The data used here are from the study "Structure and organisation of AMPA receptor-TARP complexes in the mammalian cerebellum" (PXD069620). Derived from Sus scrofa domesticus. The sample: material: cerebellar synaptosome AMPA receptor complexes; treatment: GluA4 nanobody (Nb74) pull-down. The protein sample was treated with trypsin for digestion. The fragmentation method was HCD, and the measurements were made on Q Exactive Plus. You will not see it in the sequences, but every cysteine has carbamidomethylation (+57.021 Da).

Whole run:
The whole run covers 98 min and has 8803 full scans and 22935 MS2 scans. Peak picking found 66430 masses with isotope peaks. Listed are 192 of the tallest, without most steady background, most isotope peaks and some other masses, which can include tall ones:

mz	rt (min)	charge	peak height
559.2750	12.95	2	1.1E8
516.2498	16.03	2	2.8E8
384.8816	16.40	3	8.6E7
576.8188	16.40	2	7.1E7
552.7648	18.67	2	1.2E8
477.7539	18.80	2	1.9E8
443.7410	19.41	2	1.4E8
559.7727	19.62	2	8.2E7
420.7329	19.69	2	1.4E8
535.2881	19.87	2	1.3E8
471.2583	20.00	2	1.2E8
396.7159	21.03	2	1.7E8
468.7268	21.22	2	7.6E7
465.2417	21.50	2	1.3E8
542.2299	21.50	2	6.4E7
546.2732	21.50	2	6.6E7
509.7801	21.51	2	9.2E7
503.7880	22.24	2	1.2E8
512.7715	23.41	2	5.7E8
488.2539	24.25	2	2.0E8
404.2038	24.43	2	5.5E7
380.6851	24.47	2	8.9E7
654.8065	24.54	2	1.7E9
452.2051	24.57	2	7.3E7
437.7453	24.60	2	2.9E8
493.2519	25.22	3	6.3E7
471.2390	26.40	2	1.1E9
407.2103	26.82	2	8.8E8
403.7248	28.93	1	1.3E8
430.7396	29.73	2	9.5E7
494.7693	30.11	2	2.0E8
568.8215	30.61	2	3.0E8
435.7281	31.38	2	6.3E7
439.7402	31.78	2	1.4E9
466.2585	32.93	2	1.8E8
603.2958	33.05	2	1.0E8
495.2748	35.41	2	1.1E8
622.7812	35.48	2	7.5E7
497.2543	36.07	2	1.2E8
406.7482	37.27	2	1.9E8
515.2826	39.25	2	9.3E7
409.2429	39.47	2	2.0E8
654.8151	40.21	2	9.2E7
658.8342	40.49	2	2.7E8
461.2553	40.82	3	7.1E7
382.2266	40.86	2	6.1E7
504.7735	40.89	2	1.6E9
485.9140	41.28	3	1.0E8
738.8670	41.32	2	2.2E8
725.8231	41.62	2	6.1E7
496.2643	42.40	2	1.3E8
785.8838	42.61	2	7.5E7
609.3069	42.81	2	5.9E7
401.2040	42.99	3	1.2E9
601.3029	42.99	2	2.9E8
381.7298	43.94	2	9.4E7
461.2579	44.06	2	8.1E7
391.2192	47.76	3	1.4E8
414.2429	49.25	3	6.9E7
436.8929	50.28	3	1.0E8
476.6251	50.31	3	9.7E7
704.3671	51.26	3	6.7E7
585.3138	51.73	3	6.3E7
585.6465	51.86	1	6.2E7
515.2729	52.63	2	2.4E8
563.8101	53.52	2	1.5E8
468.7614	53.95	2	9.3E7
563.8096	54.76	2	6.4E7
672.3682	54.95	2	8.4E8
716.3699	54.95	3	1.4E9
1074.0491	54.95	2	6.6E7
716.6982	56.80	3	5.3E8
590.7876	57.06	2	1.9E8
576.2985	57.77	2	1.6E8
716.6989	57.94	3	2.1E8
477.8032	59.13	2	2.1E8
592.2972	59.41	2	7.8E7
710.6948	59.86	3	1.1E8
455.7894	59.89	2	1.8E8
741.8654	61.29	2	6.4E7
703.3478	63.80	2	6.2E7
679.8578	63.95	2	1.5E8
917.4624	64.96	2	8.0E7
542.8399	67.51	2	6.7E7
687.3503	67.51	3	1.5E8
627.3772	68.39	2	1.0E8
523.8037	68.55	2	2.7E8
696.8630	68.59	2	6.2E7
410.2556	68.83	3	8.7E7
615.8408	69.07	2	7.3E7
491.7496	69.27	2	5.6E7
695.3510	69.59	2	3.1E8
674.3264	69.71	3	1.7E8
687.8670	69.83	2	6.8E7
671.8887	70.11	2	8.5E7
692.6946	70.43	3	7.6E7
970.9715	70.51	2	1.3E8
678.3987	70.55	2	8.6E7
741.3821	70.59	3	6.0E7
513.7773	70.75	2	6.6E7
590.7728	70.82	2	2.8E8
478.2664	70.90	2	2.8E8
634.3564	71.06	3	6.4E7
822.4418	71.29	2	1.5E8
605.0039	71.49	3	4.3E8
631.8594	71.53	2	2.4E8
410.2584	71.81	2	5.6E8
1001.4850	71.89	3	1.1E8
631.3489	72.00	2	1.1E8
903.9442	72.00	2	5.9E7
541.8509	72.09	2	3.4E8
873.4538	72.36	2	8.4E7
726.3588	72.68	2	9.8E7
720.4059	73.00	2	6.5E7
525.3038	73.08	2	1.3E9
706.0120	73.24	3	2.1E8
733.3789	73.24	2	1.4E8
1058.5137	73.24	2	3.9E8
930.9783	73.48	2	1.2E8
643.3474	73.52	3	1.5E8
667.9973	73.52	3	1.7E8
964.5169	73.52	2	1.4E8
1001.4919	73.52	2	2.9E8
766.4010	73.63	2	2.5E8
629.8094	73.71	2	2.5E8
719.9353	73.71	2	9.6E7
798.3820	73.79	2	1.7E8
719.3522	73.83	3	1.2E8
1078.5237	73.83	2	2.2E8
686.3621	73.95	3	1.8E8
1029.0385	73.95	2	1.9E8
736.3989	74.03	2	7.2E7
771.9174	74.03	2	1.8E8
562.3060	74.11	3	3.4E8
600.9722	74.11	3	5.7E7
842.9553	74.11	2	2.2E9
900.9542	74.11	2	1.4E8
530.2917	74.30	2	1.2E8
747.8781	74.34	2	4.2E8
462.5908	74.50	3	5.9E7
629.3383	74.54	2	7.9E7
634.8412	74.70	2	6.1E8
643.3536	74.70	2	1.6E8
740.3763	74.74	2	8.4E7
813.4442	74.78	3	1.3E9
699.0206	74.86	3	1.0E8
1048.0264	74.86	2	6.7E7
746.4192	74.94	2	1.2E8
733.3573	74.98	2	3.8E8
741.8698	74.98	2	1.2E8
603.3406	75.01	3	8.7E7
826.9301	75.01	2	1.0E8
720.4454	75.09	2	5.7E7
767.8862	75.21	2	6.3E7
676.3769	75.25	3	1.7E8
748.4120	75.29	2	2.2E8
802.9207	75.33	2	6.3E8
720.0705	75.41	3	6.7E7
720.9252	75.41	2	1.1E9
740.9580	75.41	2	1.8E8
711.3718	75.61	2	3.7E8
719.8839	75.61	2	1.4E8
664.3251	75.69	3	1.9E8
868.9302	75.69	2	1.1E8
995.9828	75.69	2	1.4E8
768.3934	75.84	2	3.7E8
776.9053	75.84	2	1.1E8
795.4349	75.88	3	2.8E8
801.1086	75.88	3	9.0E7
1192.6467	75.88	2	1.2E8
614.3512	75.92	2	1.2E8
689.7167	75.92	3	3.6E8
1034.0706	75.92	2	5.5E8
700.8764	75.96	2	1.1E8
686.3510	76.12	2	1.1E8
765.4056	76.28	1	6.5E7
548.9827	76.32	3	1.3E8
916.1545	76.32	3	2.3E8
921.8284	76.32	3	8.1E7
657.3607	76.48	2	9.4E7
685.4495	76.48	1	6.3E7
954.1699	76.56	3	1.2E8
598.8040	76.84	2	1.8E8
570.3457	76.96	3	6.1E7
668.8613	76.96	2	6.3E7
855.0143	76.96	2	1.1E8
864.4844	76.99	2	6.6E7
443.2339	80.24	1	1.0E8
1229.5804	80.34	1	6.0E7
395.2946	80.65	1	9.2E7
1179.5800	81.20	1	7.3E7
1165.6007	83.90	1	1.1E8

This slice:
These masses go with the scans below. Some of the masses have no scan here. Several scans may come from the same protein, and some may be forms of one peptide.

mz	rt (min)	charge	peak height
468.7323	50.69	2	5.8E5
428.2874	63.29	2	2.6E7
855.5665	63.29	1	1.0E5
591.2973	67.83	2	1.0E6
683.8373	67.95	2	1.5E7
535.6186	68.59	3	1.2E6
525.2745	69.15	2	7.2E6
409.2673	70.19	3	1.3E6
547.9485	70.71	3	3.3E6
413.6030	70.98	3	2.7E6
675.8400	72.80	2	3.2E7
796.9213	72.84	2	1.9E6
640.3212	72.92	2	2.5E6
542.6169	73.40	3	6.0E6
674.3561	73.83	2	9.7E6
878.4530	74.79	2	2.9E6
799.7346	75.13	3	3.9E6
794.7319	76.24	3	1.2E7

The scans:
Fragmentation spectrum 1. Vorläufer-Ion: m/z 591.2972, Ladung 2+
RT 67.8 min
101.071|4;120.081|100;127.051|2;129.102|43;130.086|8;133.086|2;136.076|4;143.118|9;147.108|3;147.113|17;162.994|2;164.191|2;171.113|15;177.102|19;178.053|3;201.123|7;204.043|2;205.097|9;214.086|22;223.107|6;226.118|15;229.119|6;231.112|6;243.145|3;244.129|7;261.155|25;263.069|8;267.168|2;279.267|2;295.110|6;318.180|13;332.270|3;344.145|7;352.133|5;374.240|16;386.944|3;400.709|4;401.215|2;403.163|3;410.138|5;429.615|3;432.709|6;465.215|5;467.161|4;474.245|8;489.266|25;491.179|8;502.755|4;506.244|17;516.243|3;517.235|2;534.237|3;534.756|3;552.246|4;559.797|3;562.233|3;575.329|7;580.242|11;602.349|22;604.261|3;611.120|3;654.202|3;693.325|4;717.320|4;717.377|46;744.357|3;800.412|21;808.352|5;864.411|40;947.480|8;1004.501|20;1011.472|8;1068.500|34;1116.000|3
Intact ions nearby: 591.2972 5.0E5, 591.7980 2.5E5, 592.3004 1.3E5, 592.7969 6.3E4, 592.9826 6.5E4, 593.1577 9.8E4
What each peak is: [(120.081, "imm(F)"), (129.102, "y1-H2O"), (130.086, "y1-NH3"), (143.118, "a2"), (147.113, "y1"), (171.113, "b2"), (177.102, "internal-GF-CO"), (201.123, "internal-DI-CO"), (205.097, "internal-GF"), (229.119, "internal-DI"), (243.145, "y2-H2O"), (244.129, "y2-NH3"), (261.155, "y2"), (263.069, "internal-M[+15.9949]D"), (295.110, "internal-FM[+15.9949]"), (318.180, "b3"), (344.145, "internal-DID"), (352.133, "internal-GFM[+15.9949]"), (374.240, "y3"), (400.709, "y7-CH4SO(2+)"), (401.215, "b4-CH4SO"), (410.138, "internal-FM[+15.9949]D"), (432.709, "y7(2+)"), (465.215, "b4"), (467.161, "internal-GFM[+15.9949]D"), (474.245, "y8-CH4SO(2+)"), (489.266, "y4"), (491.179, "internal-M[+15.9949]DID"), (502.755, "y9-CH4SO(2+)"), (506.244, "y8(2+)"), (516.243, "b5-CH4SO"), (534.756, "y9(2+)"), (552.246, "a5"), (562.233, "b5-H2O"), (580.242, "b5"), (602.349, "y5"), (693.325, "b6"), (717.377, "y6"), (744.357, "b7-CH4SO"), (800.412, "y7-CH4SO"), (808.352, "b7"), (864.411, "y7"), (947.480, "y8-CH4SO"), (1004.501, "y9-CH4SO"), (1011.472, "y8"), (1068.500, "y9")]
Possible peptides:
* LGFM[+15.9949]DIDLNK - 99%
From: Glutamate receptor (GRIA1, A0A8D1UTC3)

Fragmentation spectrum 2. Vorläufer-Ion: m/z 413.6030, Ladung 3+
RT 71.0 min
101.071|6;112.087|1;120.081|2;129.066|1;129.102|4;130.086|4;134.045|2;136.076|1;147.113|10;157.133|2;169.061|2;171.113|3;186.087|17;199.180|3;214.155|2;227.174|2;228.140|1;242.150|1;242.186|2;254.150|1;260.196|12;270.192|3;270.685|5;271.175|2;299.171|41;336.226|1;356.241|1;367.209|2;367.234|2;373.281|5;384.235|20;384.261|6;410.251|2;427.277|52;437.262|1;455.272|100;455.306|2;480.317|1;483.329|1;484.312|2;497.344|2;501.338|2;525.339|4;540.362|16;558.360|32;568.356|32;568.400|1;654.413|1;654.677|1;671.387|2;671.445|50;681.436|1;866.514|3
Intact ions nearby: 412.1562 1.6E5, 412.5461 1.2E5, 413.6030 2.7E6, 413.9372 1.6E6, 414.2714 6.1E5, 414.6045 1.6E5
What each peak is: [(101.071, "imm(Q)"), (112.087, "imm(R-NH3)"), (129.102, "y1-H2O"), (130.086, "y1-NH3"), (147.113, "y1"), (171.113, "internal-LG"), (186.087, "internal-NA"), (199.180, "internal-IL-CO"), (214.155, "internal-QI-CO"), (227.174, "internal-IL"), (228.140, "b4(2+)"), (242.150, "internal-QI"), (242.186, "y2-H2O"), (260.196, "y2"), (270.192, "b2"), (299.171, "internal-LNA"), (336.226, "y6(2+)"), (356.241, "a3"), (367.209, "b3-NH3"), (373.281, "y3"), (384.235, "b3"), (427.277, "a4"), (437.262, "b4-H2O"), (455.272, "b4"), (483.329, "y4-H2O"), (484.312, "y4-NH3"), (501.338, "y4"), (540.362, "a5"), (558.360, "y5"), (568.356, "b5"), (654.413, "y6-NH3"), (671.445, "y6"), (681.436, "b6"), (866.514, "b8")]
Possible peptides:
* RLNAILGQIIK - 99%
From: Glutamate receptor (GRIA1, A0A8D1UTC3)

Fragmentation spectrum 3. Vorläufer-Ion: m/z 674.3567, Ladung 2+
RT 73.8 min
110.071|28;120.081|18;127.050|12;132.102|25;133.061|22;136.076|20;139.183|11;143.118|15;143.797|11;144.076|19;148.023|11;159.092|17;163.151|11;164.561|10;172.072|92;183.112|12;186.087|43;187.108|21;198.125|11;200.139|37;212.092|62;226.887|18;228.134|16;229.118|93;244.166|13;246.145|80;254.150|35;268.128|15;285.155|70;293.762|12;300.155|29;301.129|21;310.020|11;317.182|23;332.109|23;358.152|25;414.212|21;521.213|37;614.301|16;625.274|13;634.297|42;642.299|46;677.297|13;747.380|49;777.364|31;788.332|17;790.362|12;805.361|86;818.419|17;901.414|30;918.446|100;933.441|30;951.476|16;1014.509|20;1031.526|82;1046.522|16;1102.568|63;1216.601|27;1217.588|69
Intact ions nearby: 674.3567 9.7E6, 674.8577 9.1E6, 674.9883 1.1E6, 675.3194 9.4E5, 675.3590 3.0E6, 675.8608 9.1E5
What each peak is: [(110.071, "imm(H)"), (132.102, "y1"), (136.076, "imm(Y)"), (144.076, "a2"), (172.072, "b2"), (186.087, "internal-AN"), (228.134, "y2-H2O"), (229.118, "y2-NH3"), (246.145, "y2"), (268.128, "b3-NH3"), (285.155, "b3"), (300.155, "y3-NH3"), (301.129, "internal-YH"), (317.182, "y3"), (358.152, "internal-GYH"), (414.212, "internal-HYI"), (521.213, "internal-GYHY"), (614.301, "a6"), (625.274, "b6-NH3"), (642.299, "b6"), (777.364, "a7"), (788.332, "b7-NH3"), (805.361, "b7"), (901.414, "b8-NH3"), (918.446, "b8"), (1014.509, "b9-NH3"), (1031.526, "b9"), (1046.522, "y9-NH3"), (1102.568, "b10"), (1216.601, "b11")]
Possible peptides:
* NGIGYHYILANL - 99%
From: Glutamate receptor (GRIA1, A0A8D1UTC3)

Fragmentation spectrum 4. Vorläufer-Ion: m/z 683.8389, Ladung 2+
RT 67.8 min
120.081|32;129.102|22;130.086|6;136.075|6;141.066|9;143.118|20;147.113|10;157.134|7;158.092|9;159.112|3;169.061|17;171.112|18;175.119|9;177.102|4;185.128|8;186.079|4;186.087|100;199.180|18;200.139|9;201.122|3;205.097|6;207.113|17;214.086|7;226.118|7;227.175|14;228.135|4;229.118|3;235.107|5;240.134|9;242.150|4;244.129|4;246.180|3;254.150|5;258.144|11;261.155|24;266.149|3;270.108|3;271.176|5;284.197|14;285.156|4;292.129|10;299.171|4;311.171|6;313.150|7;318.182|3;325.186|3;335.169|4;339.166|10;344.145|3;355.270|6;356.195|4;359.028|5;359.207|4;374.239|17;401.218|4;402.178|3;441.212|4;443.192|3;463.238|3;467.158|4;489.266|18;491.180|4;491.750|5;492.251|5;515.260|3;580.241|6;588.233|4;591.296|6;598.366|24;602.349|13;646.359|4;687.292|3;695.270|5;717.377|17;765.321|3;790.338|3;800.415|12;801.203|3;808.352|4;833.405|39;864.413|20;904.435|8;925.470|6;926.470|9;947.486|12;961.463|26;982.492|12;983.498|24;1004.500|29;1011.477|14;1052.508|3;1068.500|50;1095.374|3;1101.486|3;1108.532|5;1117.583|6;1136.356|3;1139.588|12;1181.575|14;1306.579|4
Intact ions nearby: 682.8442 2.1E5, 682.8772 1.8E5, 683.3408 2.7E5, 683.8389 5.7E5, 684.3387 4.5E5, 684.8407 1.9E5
Compared with scan 1, the neutral mass is about 185.08 Da heavier. Shared peaks include scan 1's y2, y3, y4, y5, y6, y7, y8 and y9. Shifted by that mass: scan 1's b2 to 356.195 (b4 here), b5 to 765.321 (b7 here).
What each peak is: [(120.081, "imm(F)"), (129.102, "y1-H2O"), (130.086, "y1-NH3"), (147.113, "y1"), (158.092, "a2"), (169.061, "b2-NH3"), (186.087, "b2"), (244.129, "y2-NH3"), (261.155, "y2"), (271.176, "a3"), (285.156, "internal-NLG"), (299.171, "b3"), (318.182, "internal-LGF"), (339.166, "b4-NH3"), (344.145, "internal-DID"), (356.195, "b4"), (374.239, "y3"), (467.158, "internal-GFM[+15.9949]D"), (489.266, "y4"), (491.180, "internal-M[+15.9949]DID"), (591.296, "y10(2+)"), (602.349, "y5"), (717.377, "y6"), (765.321, "b7"), (800.415, "y7-CH4SO"), (864.413, "y7"), (947.486, "y8-CH4SO"), (1004.500, "y9-CH4SO"), (1011.477, "y8"), (1068.500, "y9"), (1117.583, "y10-CH4SO"), (1181.575, "y10")]
Possible peptides:
* ANLGFM[+15.9949]DIDLNK - 99%
From: Glutamate receptor (GRIA1, A0A8D1UTC3)

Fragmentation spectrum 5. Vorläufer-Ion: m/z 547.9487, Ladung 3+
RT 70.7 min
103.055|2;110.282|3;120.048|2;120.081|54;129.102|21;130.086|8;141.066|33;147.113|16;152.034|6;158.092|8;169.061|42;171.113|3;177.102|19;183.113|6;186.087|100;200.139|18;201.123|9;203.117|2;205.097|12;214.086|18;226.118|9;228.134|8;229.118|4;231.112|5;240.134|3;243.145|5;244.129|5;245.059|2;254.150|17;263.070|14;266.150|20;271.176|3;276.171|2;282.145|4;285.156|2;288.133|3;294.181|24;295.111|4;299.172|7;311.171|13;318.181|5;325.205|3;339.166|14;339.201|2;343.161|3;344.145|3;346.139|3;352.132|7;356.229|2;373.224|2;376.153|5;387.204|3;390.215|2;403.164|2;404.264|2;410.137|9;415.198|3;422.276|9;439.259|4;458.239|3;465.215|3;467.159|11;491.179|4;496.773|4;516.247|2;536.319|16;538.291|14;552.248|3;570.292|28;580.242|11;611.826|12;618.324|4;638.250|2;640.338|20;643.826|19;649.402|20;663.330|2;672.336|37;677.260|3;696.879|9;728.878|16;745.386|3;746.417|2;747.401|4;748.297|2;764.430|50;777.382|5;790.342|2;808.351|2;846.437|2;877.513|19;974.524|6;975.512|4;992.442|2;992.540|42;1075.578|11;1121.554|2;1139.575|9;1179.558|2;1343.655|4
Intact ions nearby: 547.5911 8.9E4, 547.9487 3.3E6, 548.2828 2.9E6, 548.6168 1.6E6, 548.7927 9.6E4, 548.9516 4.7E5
Compared with scan 4, the neutral mass is about 275.16 Da heavier. Shared peaks include scan 4's b2, b3 and y1. Moved by the same mass: scan 4's y2 to 536.319 (y4 here), y3 to 649.402 (y5 here), y4 to 764.430 (y6 here), y5 to 877.513 (y7 here), y6 to 992.540 (y8 here).
What each peak is: [(120.081, "imm(F)"), (129.102, "y1-H2O"), (130.086, "y1-NH3"), (147.113, "y1"), (158.092, "a2"), (169.061, "b2-NH3"), (171.113, "internal-LG"), (177.102, "internal-GF-CO"), (186.087, "b2"), (200.139, "internal-NL-CO"), (201.123, "internal-DI-CO"), (205.097, "internal-GF"), (228.134, "internal-NL"), (229.118, "internal-DI"), (243.145, "internal-NK"), (263.070, "internal-M[+15.9949]D"), (271.176, "a3"), (276.171, "y2-H2O"), (282.145, "b3-NH3"), (285.156, "internal-NLG"), (294.181, "y2"), (295.111, "internal-FM[+15.9949]"), (299.172, "b3"), (318.181, "internal-LGF"), (325.205, "y5(2+)"), (339.166, "b4-NH3"), (343.161, "internal-DLN"), (344.145, "internal-DID"), (352.132, "internal-GFM[+15.9949]"), (356.229, "internal-LNK"), (376.153, "internal-M[+15.9949]DI"), (390.215, "internal-NKF"), (404.264, "y3-H2O"), (410.137, "internal-FM[+15.9949]D"), (422.276, "y3"), (439.259, "y7(2+)"), (465.215, "internal-LGFM[+15.9949]"), (467.159, "internal-GFM[+15.9949]D"), (491.179, "internal-M[+15.9949]DID"), (496.773, "y8(2+)"), (536.319, "y4"), (538.291, "y9-CH4SO(2+)"), (570.292, "y9(2+)"), (611.826, "y10-CH4SO(2+)"), (640.338, "y11-CH4SO(2+)"), (643.826, "y10(2+)"), (649.402, "y5"), (663.330, "y11-H2O(2+)"), (672.336, "y11(2+)"), (696.879, "y12-CH4SO(2+)"), (728.878, "y12(2+)"), (746.417, "y6-H2O"), (747.401, "y6-NH3"), (748.297, "b7-NH3"), (764.430, "y6"), (777.382, "y13-NH3(2+)"), (877.513, "y7"), (974.524, "y8-H2O"), (975.512, "y8-NH3"), (992.540, "y8"), (1075.578, "y9-CH4SO"), (1139.575, "y9"), (1343.655, "y11")]
Possible peptides:
* ANLGFM[+15.9949]DIDLNKFK - 99%
From: Glutamate receptor (GRIA1, A0A8D1UTC3)

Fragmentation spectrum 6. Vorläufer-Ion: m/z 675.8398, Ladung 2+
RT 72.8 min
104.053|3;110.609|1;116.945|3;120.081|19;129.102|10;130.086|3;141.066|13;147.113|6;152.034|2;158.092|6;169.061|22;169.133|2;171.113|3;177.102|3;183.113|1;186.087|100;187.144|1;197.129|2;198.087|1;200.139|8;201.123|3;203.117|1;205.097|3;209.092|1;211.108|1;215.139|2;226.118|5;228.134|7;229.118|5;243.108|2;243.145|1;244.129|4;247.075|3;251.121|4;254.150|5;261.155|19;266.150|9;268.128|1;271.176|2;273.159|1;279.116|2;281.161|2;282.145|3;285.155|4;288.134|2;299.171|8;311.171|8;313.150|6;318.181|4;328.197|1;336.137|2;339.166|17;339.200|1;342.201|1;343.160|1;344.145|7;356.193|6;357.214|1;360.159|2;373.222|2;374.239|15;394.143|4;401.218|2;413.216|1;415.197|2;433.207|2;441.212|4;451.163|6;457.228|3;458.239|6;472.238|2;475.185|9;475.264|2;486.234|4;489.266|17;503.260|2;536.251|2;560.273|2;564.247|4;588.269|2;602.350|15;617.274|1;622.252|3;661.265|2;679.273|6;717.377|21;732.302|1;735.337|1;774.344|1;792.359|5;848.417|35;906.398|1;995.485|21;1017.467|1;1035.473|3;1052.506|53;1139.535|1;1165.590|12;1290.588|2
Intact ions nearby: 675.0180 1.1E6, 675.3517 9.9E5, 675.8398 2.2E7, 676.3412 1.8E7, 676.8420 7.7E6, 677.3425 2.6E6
Against scan 4, the neutral mass is about 16.00 Da lighter. Shared peaks include scan 4's b3, b4, y1, y2, y3, y4, y5 and y6. Moved by the same mass: scan 4's y7 to 848.417, y8 to 995.485, y9 to 1052.506, y10 to 1165.590.
What each peak is: [(104.053, "imm(M)"), (120.081, "imm(F)"), (129.102, "y1-H2O"), (130.086, "y1-NH3"), (147.113, "y1"), (158.092, "a2"), (169.061, "b2-NH3"), (171.113, "internal-LG"), (177.102, "internal-GF-CO"), (186.087, "b2"), (200.139, "internal-NL-CO"), (201.123, "internal-DI-CO"), (205.097, "internal-GF"), (228.134, "internal-NL"), (229.118, "internal-DI"), (243.145, "y2-H2O"), (244.129, "y2-NH3"), (247.075, "internal-MD"), (251.121, "internal-FM-CO"), (261.155, "y2"), (271.176, "a3"), (279.116, "internal-FM"), (281.161, "b3-H2O"), (282.145, "b3-NH3"), (285.155, "internal-NLG"), (299.171, "b3"), (318.181, "internal-LGF"), (328.197, "a4"), (336.137, "internal-GFM"), (339.166, "b4-NH3"), (342.201, "internal-IDL"), (343.160, "internal-DLN"), (344.145, "internal-DID"), (356.193, "b4"), (357.214, "y3-NH3"), (360.159, "internal-MDI"), (374.239, "y3"), (394.143, "internal-FMD"), (451.163, "internal-GFMD"), (457.228, "internal-DIDL"), (472.238, "y4-NH3"), (475.185, "internal-MDID"), (475.264, "a5"), (486.234, "b5-NH3"), (489.266, "y4"), (503.260, "b5"), (602.350, "y5"), (617.274, "b6-NH3"), (717.377, "y6"), (732.302, "b7-NH3"), (848.417, "y7"), (995.485, "y8"), (1035.473, "y9-NH3"), (1052.506, "y9"), (1165.590, "y10")]
Possible peptides:
* ANLGFMDIDLNK - 99%
From: Glutamate receptor (GRIA1, A0A8D1UTC3)

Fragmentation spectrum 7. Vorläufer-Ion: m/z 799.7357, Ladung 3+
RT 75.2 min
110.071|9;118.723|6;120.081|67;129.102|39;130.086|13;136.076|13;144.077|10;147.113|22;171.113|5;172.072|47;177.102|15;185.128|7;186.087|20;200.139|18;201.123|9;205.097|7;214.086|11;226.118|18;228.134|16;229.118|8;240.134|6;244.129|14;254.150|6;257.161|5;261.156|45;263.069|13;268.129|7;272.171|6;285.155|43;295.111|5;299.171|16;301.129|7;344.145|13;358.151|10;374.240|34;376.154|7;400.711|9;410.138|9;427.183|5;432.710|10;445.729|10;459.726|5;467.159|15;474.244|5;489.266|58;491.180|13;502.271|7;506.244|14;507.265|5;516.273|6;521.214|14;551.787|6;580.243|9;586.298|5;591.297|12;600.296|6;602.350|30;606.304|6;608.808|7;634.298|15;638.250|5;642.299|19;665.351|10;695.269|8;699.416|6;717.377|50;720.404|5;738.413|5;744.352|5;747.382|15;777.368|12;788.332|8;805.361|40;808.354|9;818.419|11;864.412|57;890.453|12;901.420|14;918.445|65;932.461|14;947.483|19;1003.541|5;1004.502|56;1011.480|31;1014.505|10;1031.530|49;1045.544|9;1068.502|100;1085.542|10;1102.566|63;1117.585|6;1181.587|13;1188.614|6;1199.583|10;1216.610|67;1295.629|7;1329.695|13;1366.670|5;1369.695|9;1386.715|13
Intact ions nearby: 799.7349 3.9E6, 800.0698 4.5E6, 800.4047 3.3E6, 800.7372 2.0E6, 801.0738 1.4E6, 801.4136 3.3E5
Against scan 4, this peptide measures about 1030.52 Da heavier. The peaks in common include that scan's y4, y5, y6, y7, y8, y9, y10 and y10(2+). Shifted by that mass: scan 4's b2 to 1216.610 (b11 here), b3 to 1329.695 (b12 here), b4 to 1386.715 (b13 here).
What each peak is: [(110.071, "imm(H)"), (120.081, "imm(F)"), (129.102, "y1-H2O"), (130.086, "y1-NH3"), (136.076, "imm(Y)"), (144.077, "a2"), (147.113, "y1"), (171.113, "internal-GI"), (172.072, "b2"), (177.102, "internal-GF-CO"), (185.128, "internal-LA"), (186.087, "internal-AN"), (200.139, "internal-NL-CO"), (201.123, "internal-DI-CO"), (205.097, "internal-GF"), (228.134, "internal-NL"), (229.118, "internal-DI"), (244.129, "y2-NH3"), (257.161, "a3"), (261.156, "y2"), (263.069, "internal-M[+15.9949]D"), (268.129, "b3-NH3"), (285.155, "b3"), (295.111, "internal-FM[+15.9949]"), (299.171, "internal-LAN"), (301.129, "internal-YH"), (344.145, "internal-DID"), (358.151, "internal-GYH"), (374.240, "y3"), (376.154, "internal-M[+15.9949]DI"), (400.711, "y7-CH4SO(2+)"), (410.138, "internal-FM[+15.9949]D"), (432.710, "y7(2+)"), (459.726, "b8(2+)"), (467.159, "internal-GFM[+15.9949]D"), (474.244, "y8-CH4SO(2+)"), (489.266, "y4"), (491.180, "internal-M[+15.9949]DID"), (506.244, "y8(2+)"), (507.265, "b9-H2O(2+)"), (516.273, "b9(2+)"), (521.214, "internal-GYHY"), (551.787, "b10(2+)"), (591.297, "y10(2+)"), (600.296, "b11-NH3(2+)"), (602.350, "y5"), (608.808, "b11(2+)"), (642.299, "b6"), (665.351, "b12(2+)"), (717.377, "y6"), (777.368, "a7"), (788.332, "b7-NH3"), (805.361, "b7"), (864.412, "y7"), (890.453, "a8"), (901.420, "b8-NH3"), (918.445, "b8"), (947.483, "y8-CH4SO"), (1003.541, "a9"), (1004.502, "y9-CH4SO"), (1011.480, "y8"), (1014.505, "b9-NH3"), (1031.530, "b9"), (1068.502, "y9"), (1085.542, "b10-NH3"), (1102.566, "b10"), (1117.585, "y10-CH4SO"), (1181.587, "y10"), (1188.614, "a11"), (1199.583, "b11-NH3"), (1216.610, "b11"), (1295.629, "y11"), (1329.695, "b12"), (1366.670, "y12"), (1369.695, "b13-NH3"), (1386.715, "b13")]
Possible peptides:
* NGIGYHYILANLGFM[+15.9949]DIDLNK - 99%
From: Glutamate receptor (GRIA1, A0A8D1UTC3)

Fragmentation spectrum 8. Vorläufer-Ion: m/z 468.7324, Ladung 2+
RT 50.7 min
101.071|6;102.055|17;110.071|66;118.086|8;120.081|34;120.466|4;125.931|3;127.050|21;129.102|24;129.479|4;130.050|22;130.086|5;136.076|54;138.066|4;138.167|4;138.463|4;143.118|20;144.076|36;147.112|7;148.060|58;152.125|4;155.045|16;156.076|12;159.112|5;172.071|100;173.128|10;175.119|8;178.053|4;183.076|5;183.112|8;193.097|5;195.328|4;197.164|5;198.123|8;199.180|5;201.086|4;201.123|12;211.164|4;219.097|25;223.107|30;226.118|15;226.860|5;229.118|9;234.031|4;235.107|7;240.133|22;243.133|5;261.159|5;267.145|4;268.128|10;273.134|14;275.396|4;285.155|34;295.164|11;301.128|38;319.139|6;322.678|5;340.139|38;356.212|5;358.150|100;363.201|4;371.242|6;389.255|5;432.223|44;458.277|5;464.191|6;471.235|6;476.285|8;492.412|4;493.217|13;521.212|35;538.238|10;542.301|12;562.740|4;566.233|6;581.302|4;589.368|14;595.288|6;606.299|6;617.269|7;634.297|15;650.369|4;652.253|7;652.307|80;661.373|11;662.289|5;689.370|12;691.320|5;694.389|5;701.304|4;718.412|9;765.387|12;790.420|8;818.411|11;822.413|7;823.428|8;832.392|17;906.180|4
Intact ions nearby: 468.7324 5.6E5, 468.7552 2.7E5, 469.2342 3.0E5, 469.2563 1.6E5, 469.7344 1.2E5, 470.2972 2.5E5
What each peak is: [(110.071, "imm(H)"), (136.076, "imm(Y)"), (144.076, "a2"), (155.045, "b2-NH3"), (172.071, "b2"), (267.145, "b3-H2O"), (268.128, "b3-NH3"), (285.155, "b3"), (295.164, "y2"), (358.150, "internal-GYH"), (432.223, "y3"), (464.191, "internal-YHY"), (471.235, "internal-IGYH"), (521.212, "internal-GYHY"), (595.288, "y4"), (652.307, "y5"), (765.387, "y6"), (822.413, "y7")]
Possible peptides:
* NGIGYHYI - 99%
From: Glutamate receptor (GRIA1, A0A8D1UTC3)

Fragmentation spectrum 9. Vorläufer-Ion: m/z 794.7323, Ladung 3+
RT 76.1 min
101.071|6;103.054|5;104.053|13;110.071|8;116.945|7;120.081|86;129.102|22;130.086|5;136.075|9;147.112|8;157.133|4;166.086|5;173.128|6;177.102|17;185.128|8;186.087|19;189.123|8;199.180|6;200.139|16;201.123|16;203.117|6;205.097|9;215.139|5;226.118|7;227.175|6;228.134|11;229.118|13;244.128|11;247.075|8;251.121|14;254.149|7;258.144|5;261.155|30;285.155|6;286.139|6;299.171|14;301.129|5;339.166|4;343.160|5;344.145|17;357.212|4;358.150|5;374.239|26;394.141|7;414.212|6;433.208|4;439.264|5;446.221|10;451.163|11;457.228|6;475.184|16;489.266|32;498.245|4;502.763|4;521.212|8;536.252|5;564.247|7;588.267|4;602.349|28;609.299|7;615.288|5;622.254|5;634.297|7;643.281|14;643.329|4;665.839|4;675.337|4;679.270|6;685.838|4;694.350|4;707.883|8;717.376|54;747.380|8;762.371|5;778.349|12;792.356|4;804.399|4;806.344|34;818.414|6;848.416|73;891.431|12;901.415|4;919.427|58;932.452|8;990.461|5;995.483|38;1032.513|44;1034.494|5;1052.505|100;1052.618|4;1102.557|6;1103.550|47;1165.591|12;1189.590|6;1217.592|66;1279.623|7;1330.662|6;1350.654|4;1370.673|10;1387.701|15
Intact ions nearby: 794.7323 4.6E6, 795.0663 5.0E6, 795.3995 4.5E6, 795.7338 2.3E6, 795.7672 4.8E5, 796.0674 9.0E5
Against scan 7, this peptide measures about 15.01 Da lighter. Shared peaks include scan 7's y1, y2, y3, y4, y5 and y6.
What each peak is: [(104.053, "imm(M)"), (110.071, "imm(H)"), (120.081, "imm(F)"), (129.102, "y1-H2O"), (130.086, "y1-NH3"), (136.075, "imm(Y)"), (147.112, "y1"), (157.133, "internal-LA-CO"), (177.102, "internal-GF-CO"), (185.128, "internal-LA"), (186.087, "internal-AN"), (199.180, "internal-IL-CO"), (200.139, "internal-NL-CO"), (201.123, "internal-DI-CO"), (205.097, "internal-GF"), (227.175, "internal-IL"), (228.134, "internal-NL"), (229.118, "internal-DI"), (244.128, "y2-NH3"), (247.075, "internal-MD"), (258.144, "a3"), (261.155, "y2"), (285.155, "internal-NLG"), (286.139, "b3"), (299.171, "internal-LAN"), (301.129, "internal-YH"), (343.160, "b4"), (344.145, "internal-DID"), (357.212, "y3-NH3"), (358.150, "internal-GYH"), (374.239, "y3"), (394.141, "internal-FMD"), (414.212, "internal-HYI"), (451.163, "internal-GFMD"), (457.228, "internal-DIDL"), (475.184, "internal-MDID"), (489.266, "y4"), (498.245, "y8(2+)"), (521.212, "internal-GYHY"), (602.349, "y5"), (609.299, "b11(2+)"), (615.288, "a6"), (643.281, "b6"), (665.839, "b12(2+)"), (685.838, "b13-NH3(2+)"), (694.350, "b13(2+)"), (717.376, "y6"), (778.349, "a7"), (806.344, "b7"), (848.416, "y7"), (891.431, "a8"), (901.415, "b8-H2O"), (919.427, "b8"), (995.483, "y8"), (1032.513, "b9"), (1034.494, "y9-H2O"), (1052.505, "y9"), (1103.550, "b10"), (1165.591, "y10"), (1189.590, "a11"), (1217.592, "b11"), (1279.623, "y11"), (1370.673, "b13-NH3"), (1387.701, "b13")]
Possible peptides:
* N[+0.9840]GIGYHYILANLGFMDIDLNK - 95%
From: Glutamate receptor (GRIA1, A0A8D1UTC3)

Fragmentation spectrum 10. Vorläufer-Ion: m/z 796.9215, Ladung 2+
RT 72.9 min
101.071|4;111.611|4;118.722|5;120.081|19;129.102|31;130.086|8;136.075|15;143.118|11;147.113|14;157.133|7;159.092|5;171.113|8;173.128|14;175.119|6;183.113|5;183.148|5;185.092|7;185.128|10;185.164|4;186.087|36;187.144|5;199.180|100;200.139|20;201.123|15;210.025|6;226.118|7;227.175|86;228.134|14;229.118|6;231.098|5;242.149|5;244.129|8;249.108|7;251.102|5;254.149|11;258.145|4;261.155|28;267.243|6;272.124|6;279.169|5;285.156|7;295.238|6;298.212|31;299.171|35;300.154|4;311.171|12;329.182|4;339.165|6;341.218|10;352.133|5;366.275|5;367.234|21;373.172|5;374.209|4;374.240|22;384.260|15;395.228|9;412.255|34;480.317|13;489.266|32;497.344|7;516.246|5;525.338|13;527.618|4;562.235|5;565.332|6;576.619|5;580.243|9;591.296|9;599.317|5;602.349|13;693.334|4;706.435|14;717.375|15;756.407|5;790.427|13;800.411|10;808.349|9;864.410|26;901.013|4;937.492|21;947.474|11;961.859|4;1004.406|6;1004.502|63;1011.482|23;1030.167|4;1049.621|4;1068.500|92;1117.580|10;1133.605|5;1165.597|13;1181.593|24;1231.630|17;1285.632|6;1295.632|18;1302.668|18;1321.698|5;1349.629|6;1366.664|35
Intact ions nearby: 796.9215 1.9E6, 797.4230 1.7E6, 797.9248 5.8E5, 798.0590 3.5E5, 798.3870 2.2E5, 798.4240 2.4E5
Against scan 4, the neutral mass is about 226.17 Da heavier. Shared peaks include that scan's y4, y5, y6, y7, y8, y9, y10 and y10(2+). Moved by the same mass: that scan's b2 to 412.255 (b4 here), b3 to 525.338 (b5 here).
What each peak is: [(120.081, "imm(F)"), (129.102, "y1-H2O"), (130.086, "y1-NH3"), (143.118, "internal-LG-CO"), (147.113, "y1"), (157.133, "internal-LA-CO"), (171.113, "internal-LG"), (185.128, "internal-LA"), (186.087, "internal-AN"), (199.180, "a2"), (200.139, "internal-NL-CO"), (201.123, "internal-DI-CO"), (227.175, "b2"), (228.134, "internal-NL"), (229.118, "internal-DI"), (244.129, "y2-NH3"), (261.155, "y2"), (285.156, "internal-NLG"), (298.212, "b3"), (299.171, "internal-LAN"), (352.133, "internal-GFM[+15.9949]"), (374.240, "y3"), (384.260, "a4"), (395.228, "b4-NH3"), (412.255, "b4"), (489.266, "y4"), (497.344, "a5"), (525.338, "b5"), (565.332, "b6-NH3"), (591.296, "y10(2+)"), (602.349, "y5"), (717.375, "y6"), (800.411, "y7-CH4SO"), (864.410, "y7"), (1004.502, "y9-CH4SO"), (1011.482, "y8"), (1068.500, "y9"), (1117.580, "y10-CH4SO"), (1181.593, "y10"), (1231.630, "y11-CH4SO"), (1295.632, "y11"), (1302.668, "y12-CH4SO"), (1349.629, "y12-NH3"), (1366.664, "y12")]
Possible peptides:
* ILANLGFM[+15.9949]DIDLNK - 99%
From: Glutamate receptor (GRIA1, A0A8D1UTC3)

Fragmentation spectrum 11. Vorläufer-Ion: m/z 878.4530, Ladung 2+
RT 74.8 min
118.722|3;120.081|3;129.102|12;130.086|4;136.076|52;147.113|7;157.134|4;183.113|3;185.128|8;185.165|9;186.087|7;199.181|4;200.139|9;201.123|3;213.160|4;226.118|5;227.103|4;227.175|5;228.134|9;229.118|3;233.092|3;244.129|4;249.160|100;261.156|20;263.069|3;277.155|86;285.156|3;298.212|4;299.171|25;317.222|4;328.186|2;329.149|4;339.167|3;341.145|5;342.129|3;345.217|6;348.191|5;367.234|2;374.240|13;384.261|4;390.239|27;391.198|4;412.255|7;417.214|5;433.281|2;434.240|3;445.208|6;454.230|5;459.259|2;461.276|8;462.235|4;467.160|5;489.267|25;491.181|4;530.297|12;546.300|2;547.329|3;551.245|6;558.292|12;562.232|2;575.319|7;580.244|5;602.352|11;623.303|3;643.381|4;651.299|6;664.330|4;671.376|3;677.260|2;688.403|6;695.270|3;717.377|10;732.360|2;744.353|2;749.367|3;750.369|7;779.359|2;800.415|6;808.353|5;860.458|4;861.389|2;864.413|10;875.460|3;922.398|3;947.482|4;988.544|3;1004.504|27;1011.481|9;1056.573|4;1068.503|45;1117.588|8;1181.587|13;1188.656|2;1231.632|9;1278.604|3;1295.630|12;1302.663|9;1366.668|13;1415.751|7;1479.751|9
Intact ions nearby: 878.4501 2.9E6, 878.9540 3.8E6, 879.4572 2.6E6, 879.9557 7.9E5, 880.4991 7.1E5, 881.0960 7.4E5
Compared with scan 10, this peptide measures about 163.06 Da heavier. The peaks in common include scan 10's y5, y6, y7, y8, y9, y10, y11 and y12. Moved by the same mass: that scan's b2 to 390.239 (b3 here), b3 to 461.276 (b4 here), b4 to 575.319 (b5 here), b5 to 688.403 (b6 here).
What each peak is: [(120.081, "imm(F)"), (129.102, "y1-H2O"), (130.086, "y1-NH3"), (136.076, "imm(Y)"), (147.113, "y1"), (157.134, "internal-LA-CO"), (185.128, "internal-LA"), (186.087, "internal-AN"), (199.181, "internal-IL-CO"), (200.139, "internal-NL-CO"), (201.123, "internal-DI-CO"), (227.175, "internal-IL"), (228.134, "internal-NL"), (229.118, "internal-DI"), (244.129, "y2-NH3"), (249.160, "a2"), (261.156, "y2"), (263.069, "internal-M[+15.9949]D"), (277.155, "b2"), (285.156, "internal-NLG"), (298.212, "internal-ILA"), (299.171, "internal-LAN"), (374.240, "y3"), (390.239, "b3"), (412.255, "internal-ILAN"), (433.281, "a4"), (461.276, "b4"), (467.160, "internal-GFM[+15.9949]D"), (489.267, "y4"), (491.181, "internal-M[+15.9949]DID"), (558.292, "b5-NH3"), (575.319, "b5"), (602.352, "y5"), (671.376, "b6-NH3"), (688.403, "b6"), (717.377, "y6"), (800.415, "y7-CH4SO"), (864.413, "y7"), (875.460, "b8-NH3"), (947.482, "y8-CH4SO"), (1004.504, "y9-CH4SO"), (1011.481, "y8"), (1068.503, "y9"), (1117.588, "y10-CH4SO"), (1181.587, "y10"), (1231.632, "y11-CH4SO"), (1278.604, "y11-NH3"), (1295.630, "y11"), (1302.663, "y12-CH4SO"), (1366.668, "y12"), (1415.751, "y13-CH4SO"), (1479.751, "y13")]
Possible peptides:
* YILANLGFM[+15.9949]DIDLNK - 99%
From: Glutamate receptor (GRIA1, A0A8D1UTC3)

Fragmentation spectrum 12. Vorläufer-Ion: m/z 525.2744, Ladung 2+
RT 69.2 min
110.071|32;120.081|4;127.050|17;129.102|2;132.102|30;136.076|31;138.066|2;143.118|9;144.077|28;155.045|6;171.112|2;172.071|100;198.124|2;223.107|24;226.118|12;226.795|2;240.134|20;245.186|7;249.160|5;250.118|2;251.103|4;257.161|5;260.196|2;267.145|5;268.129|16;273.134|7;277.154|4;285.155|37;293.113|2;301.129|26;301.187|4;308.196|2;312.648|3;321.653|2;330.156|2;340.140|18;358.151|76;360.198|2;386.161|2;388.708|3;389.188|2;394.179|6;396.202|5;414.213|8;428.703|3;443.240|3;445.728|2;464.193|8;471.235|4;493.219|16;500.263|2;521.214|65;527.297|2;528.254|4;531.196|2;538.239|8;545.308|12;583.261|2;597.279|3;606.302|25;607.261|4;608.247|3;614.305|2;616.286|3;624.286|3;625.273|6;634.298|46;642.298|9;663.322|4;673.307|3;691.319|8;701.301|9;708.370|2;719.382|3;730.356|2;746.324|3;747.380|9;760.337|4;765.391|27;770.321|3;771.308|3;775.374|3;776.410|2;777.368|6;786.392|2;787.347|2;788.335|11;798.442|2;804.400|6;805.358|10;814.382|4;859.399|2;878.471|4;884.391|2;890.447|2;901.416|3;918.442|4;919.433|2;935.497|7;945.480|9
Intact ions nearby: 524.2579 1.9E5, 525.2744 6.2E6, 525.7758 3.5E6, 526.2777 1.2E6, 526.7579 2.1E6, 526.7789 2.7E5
Relative to scan 8, the neutral mass is about 113.08 Da heavier. Recurring here: scan 8's b2 and b3. Shifted by that mass: scan 8's y3 to 545.308 (y4 here), y4 to 708.370 (y5 here), y5 to 765.391 (y6 here), y6 to 878.471 (y7 here), y7 to 935.497 (y8 here).
What each peak is: [(110.071, "imm(H)"), (132.102, "y1"), (136.076, "imm(Y)"), (143.118, "internal-GI-CO"), (144.077, "a2"), (155.045, "b2-NH3"), (171.112, "internal-GI"), (172.071, "b2"), (245.186, "y2"), (249.160, "internal-YI-CO"), (257.161, "a3"), (267.145, "b3-H2O"), (268.129, "b3-NH3"), (273.134, "internal-YH-CO"), (277.154, "internal-YI"), (285.155, "b3"), (301.129, "internal-YH"), (312.648, "b6-H2O(2+)"), (321.653, "b6(2+)"), (358.151, "internal-GYH"), (394.179, "b7-H2O(2+)"), (414.213, "internal-HYI"), (464.193, "internal-YHY"), (471.235, "internal-IGYH"), (521.214, "internal-GYHY"), (527.297, "y4-H2O"), (545.308, "y4"), (614.305, "a6"), (624.286, "b6-H2O"), (625.273, "b6-NH3"), (642.298, "b6"), (708.370, "y5"), (765.391, "y6"), (777.368, "a7"), (787.347, "b7-H2O"), (788.335, "b7-NH3"), (805.358, "b7"), (878.471, "y7"), (890.447, "a8"), (901.416, "b8-NH3"), (918.442, "b8"), (935.497, "y8")]
Possible peptides:
* NGIGYHYIL - 99%
From: Glutamate receptor (GRIA1, A0A8D1UTC3)

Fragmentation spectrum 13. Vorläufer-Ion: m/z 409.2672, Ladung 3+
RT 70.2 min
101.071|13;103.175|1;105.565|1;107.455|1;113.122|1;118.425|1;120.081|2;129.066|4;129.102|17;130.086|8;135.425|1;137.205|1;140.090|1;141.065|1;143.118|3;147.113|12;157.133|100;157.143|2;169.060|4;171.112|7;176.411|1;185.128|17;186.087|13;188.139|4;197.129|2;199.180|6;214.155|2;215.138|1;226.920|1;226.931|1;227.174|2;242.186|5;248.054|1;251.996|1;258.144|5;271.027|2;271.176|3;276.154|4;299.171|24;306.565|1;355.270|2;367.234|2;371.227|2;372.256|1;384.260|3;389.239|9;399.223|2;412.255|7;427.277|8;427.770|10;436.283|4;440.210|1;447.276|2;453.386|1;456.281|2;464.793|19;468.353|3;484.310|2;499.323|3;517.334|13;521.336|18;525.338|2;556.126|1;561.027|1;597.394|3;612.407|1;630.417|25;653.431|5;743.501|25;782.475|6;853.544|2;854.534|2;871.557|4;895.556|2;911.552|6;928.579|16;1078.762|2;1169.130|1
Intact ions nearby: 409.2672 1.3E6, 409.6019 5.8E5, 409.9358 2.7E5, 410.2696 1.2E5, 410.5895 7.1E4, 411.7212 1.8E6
What each peak is: [(101.071, "imm(Q)"), (129.102, "y1-H2O"), (130.086, "y1-NH3"), (143.118, "internal-LG-CO"), (147.113, "y1"), (157.133, "a2"), (171.112, "internal-LG"), (185.128, "b2"), (186.087, "internal-GQ"), (199.180, "internal-IL-CO"), (227.174, "internal-IL"), (242.186, "internal-IK"), (258.144, "y2-H2O"), (276.154, "y2"), (299.171, "internal-LGQ"), (355.270, "internal-IIK"), (371.227, "y3-H2O"), (372.256, "y6(2+)"), (389.239, "y3"), (412.255, "internal-ILGQ"), (427.277, "y7-H2O(2+)"), (427.770, "y7-NH3(2+)"), (436.283, "y7(2+)"), (456.281, "y8-NH3(2+)"), (464.793, "y8(2+)"), (468.353, "internal-IIKL"), (484.310, "internal-IKLE"), (499.323, "y4-H2O"), (517.334, "y4"), (521.336, "y9(2+)"), (612.407, "y5-H2O"), (630.417, "y5"), (743.501, "y6"), (853.544, "y7-H2O"), (854.534, "y7-NH3"), (871.557, "y7"), (911.552, "y8-NH3"), (928.579, "y8")]
Possible peptides:
* AILGQIIKLEK - 99%
From: Glutamate receptor (GRIA1, A0A8D1UTC3)

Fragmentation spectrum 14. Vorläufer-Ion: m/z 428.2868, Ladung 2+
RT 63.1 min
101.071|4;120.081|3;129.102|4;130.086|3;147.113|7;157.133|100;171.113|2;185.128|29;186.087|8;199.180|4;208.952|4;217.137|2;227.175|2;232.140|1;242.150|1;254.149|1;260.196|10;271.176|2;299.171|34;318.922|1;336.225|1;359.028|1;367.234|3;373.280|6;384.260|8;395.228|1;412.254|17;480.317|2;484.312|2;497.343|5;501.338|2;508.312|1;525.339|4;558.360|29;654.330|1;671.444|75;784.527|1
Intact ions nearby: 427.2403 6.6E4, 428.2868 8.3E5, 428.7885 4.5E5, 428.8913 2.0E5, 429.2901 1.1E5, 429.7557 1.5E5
Against scan 13, the neutral mass is about 370.22 Da lighter. Shared peaks include scan 13's b2 and y1. Shifted by that mass, divided by the ion's charge: that scan's y5 to 260.196 (y2 here), y6 to 373.280 (y3 here), y7 to 501.338 (y4 here), y8 to 558.360 (y5 here), y9(2+) to 336.225 (y6(2+) here).
What each peak is: [(101.071, "imm(Q)"), (129.102, "y1-H2O"), (130.086, "y1-NH3"), (147.113, "y1"), (157.133, "a2"), (171.113, "internal-LG"), (185.128, "b2"), (186.087, "internal-GQ"), (199.180, "internal-IL-CO"), (227.175, "internal-IL"), (242.150, "internal-QI"), (260.196, "y2"), (299.171, "internal-LGQ"), (336.225, "y6(2+)"), (373.280, "y3"), (412.254, "internal-ILGQ"), (484.312, "y4-NH3"), (501.338, "y4"), (558.360, "y5"), (671.444, "y6"), (784.527, "y7")]
Possible peptides:
* AILGQIIK - 99%
From: Glutamate receptor (GRIA1, A0A8D1UTC3)

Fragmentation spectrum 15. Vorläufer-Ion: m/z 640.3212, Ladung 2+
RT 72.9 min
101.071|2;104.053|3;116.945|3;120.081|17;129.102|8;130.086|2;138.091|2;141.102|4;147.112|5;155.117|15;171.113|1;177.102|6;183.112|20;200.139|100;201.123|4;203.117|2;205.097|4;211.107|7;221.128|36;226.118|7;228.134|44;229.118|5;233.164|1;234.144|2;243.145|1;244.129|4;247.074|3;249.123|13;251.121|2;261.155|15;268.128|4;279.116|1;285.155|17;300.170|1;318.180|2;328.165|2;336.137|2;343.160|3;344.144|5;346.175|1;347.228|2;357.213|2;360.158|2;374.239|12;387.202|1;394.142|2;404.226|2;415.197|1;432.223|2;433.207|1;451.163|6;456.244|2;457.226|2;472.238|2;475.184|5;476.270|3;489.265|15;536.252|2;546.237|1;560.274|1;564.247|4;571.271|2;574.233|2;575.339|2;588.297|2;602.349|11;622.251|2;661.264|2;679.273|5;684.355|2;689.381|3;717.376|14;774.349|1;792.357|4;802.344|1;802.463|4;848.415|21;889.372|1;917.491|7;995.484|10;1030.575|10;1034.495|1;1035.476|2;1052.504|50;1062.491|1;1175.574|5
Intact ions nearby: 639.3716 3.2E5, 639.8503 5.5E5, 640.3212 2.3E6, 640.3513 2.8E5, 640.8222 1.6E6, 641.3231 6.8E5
Against scan 6, this peptide measures about 71.04 Da lighter. Shared peaks include scan 6's y2, y3, y4, y5, y6, y7, y8 and y9. Moved by the same mass: scan 6's b3 to 228.134 (b2 here), b4 to 285.155 (b3 here), b5 to 432.223 (b4 here).
What each peak is: [(104.053, "imm(M)"), (120.081, "imm(F)"), (129.102, "y1-H2O"), (130.086, "y1-NH3"), (147.112, "y1"), (171.113, "internal-LG"), (177.102, "internal-GF-CO"), (200.139, "a2"), (201.123, "internal-DI-CO"), (205.097, "internal-GF"), (211.107, "b2-NH3"), (228.134, "b2"), (229.118, "internal-DI"), (243.145, "y2-H2O"), (244.129, "y2-NH3"), (247.074, "internal-MD"), (251.121, "internal-FM-CO"), (261.155, "y2"), (268.128, "b3-NH3"), (279.116, "internal-FM"), (285.155, "b3"), (318.180, "internal-LGF"), (336.137, "internal-GFM"), (343.160, "internal-DLN"), (344.144, "internal-DID"), (357.213, "y3-NH3"), (360.158, "internal-MDI"), (374.239, "y3"), (394.142, "internal-FMD"), (404.226, "a4"), (415.197, "b4-NH3"), (432.223, "b4"), (451.163, "internal-GFMD"), (456.244, "internal-IDLN"), (457.226, "internal-DIDL"), (472.238, "y4-NH3"), (475.184, "internal-MDID"), (489.265, "y4"), (546.237, "b5-NH3"), (602.349, "y5"), (661.264, "b6-NH3"), (717.376, "y6"), (774.349, "b7-NH3"), (848.415, "y7"), (889.372, "b8-NH3"), (995.484, "y8"), (1034.495, "y9-H2O"), (1035.476, "y9-NH3"), (1052.504, "y9")]
Possible peptides:
* NLGFMDIDLNK - 99%
From: Glutamate receptor (GRIA1, A0A8D1UTC3)

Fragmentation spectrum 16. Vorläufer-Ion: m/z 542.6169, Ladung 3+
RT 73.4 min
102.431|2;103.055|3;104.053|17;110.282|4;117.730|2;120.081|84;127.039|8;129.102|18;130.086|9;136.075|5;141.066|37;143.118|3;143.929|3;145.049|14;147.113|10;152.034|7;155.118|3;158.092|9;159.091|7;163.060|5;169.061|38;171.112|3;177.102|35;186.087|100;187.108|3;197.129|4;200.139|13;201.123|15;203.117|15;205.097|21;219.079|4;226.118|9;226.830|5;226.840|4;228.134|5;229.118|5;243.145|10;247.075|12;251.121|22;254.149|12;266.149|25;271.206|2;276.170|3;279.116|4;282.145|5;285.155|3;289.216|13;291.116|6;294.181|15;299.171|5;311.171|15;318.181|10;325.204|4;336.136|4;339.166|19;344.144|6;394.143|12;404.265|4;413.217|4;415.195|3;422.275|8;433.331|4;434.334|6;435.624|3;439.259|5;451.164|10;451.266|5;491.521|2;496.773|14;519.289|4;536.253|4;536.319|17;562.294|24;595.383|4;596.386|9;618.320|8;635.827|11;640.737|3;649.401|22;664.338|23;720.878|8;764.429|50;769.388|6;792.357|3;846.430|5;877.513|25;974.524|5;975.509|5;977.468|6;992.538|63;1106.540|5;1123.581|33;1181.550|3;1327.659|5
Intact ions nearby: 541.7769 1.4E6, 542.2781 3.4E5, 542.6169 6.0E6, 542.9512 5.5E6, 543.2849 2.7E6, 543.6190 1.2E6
Against scan 5, the neutral mass is about 16.00 Da lighter. The peaks in common include scan 5's y4, y5, y5(2+), y6, y7, y7(2+), y8 and y8(2+). Shifted by that mass, divided by the ion's charge: scan 5's y9 to 1123.581, y9(2+) to 562.294, y10(2+) to 635.827, y11 to 1327.659, y11(2+) to 664.338.
What each peak is: [(104.053, "imm(M)"), (120.081, "imm(F)"), (129.102, "y1-H2O"), (130.086, "y1-NH3"), (143.118, "internal-LG-CO"), (147.113, "y1"), (158.092, "a2"), (169.061, "b2-NH3"), (171.112, "internal-LG"), (177.102, "internal-GF-CO"), (186.087, "b2"), (200.139, "internal-NL-CO"), (201.123, "internal-DI-CO"), (205.097, "internal-GF"), (219.079, "internal-MD-CO"), (228.134, "internal-NL"), (229.118, "internal-DI"), (243.145, "internal-NK"), (247.075, "internal-MD"), (251.121, "internal-FM-CO"), (276.170, "y2-H2O"), (279.116, "internal-FM"), (282.145, "b3-NH3"), (285.155, "internal-NLG"), (294.181, "y2"), (299.171, "b3"), (318.181, "internal-LGF"), (325.204, "y5(2+)"), (336.136, "internal-GFM"), (339.166, "b4-NH3"), (344.144, "internal-DID"), (394.143, "internal-FMD"), (404.265, "y3-H2O"), (422.275, "y3"), (439.259, "y7(2+)"), (451.164, "internal-GFMD"), (496.773, "y8(2+)"), (519.289, "y4-NH3"), (536.319, "y4"), (562.294, "y9(2+)"), (635.827, "y10(2+)"), (649.401, "y5"), (664.338, "y11(2+)"), (720.878, "y12(2+)"), (764.429, "y6"), (769.388, "y13-NH3(2+)"), (877.513, "y7"), (974.524, "y8-H2O"), (975.509, "y8-NH3"), (992.538, "y8"), (1123.581, "y9"), (1327.659, "y11")]
Possible peptides:
* ANLGFMDIDLNKFK - 99%
From: Glutamate receptor (GRIA1, A0A8D1UTC3)

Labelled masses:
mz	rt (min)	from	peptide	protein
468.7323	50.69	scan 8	NGIGYHYI	GRIA1
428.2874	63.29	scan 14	AILGQIIK	GRIA1
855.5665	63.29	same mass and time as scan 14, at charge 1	AILGQIIK	GRIA1
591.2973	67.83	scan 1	LGFM[+15.9949]DIDLNK	GRIA1
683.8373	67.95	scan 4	ANLGFM[+15.9949]DIDLNK	GRIA1
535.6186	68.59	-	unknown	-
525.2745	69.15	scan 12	NGIGYHYIL	GRIA1
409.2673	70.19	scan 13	AILGQIIKLEK	GRIA1
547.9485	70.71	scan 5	ANLGFM[+15.9949]DIDLNKFK	GRIA1
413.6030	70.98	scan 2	RLNAILGQIIK	GRIA1
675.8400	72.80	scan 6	ANLGFMDIDLNK	GRIA1
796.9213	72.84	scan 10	ILANLGFM[+15.9949]DIDLNK	GRIA1
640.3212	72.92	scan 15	NLGFMDIDLNK	GRIA1
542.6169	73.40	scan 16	ANLGFMDIDLNKFK	GRIA1
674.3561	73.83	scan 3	NGIGYHYILANL	GRIA1
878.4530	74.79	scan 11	YILANLGFM[+15.9949]DIDLNK	GRIA1
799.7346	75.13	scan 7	NGIGYHYILANLGFM[+15.9949]DIDLNK	GRIA1
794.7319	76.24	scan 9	N[+0.9840]GIGYHYILANLGFMDIDLNK	GRIA1

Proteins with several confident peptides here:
- Scans 1, 2, 3, 4, 5, 6, 7, 8, 9, 10, 11, 12, 13, 14, 15 and 16: 13 peptides of Glutamate receptor (GRIA1, A0A8D1UTC3). These scans cover residues 208-244 of its 906 residues.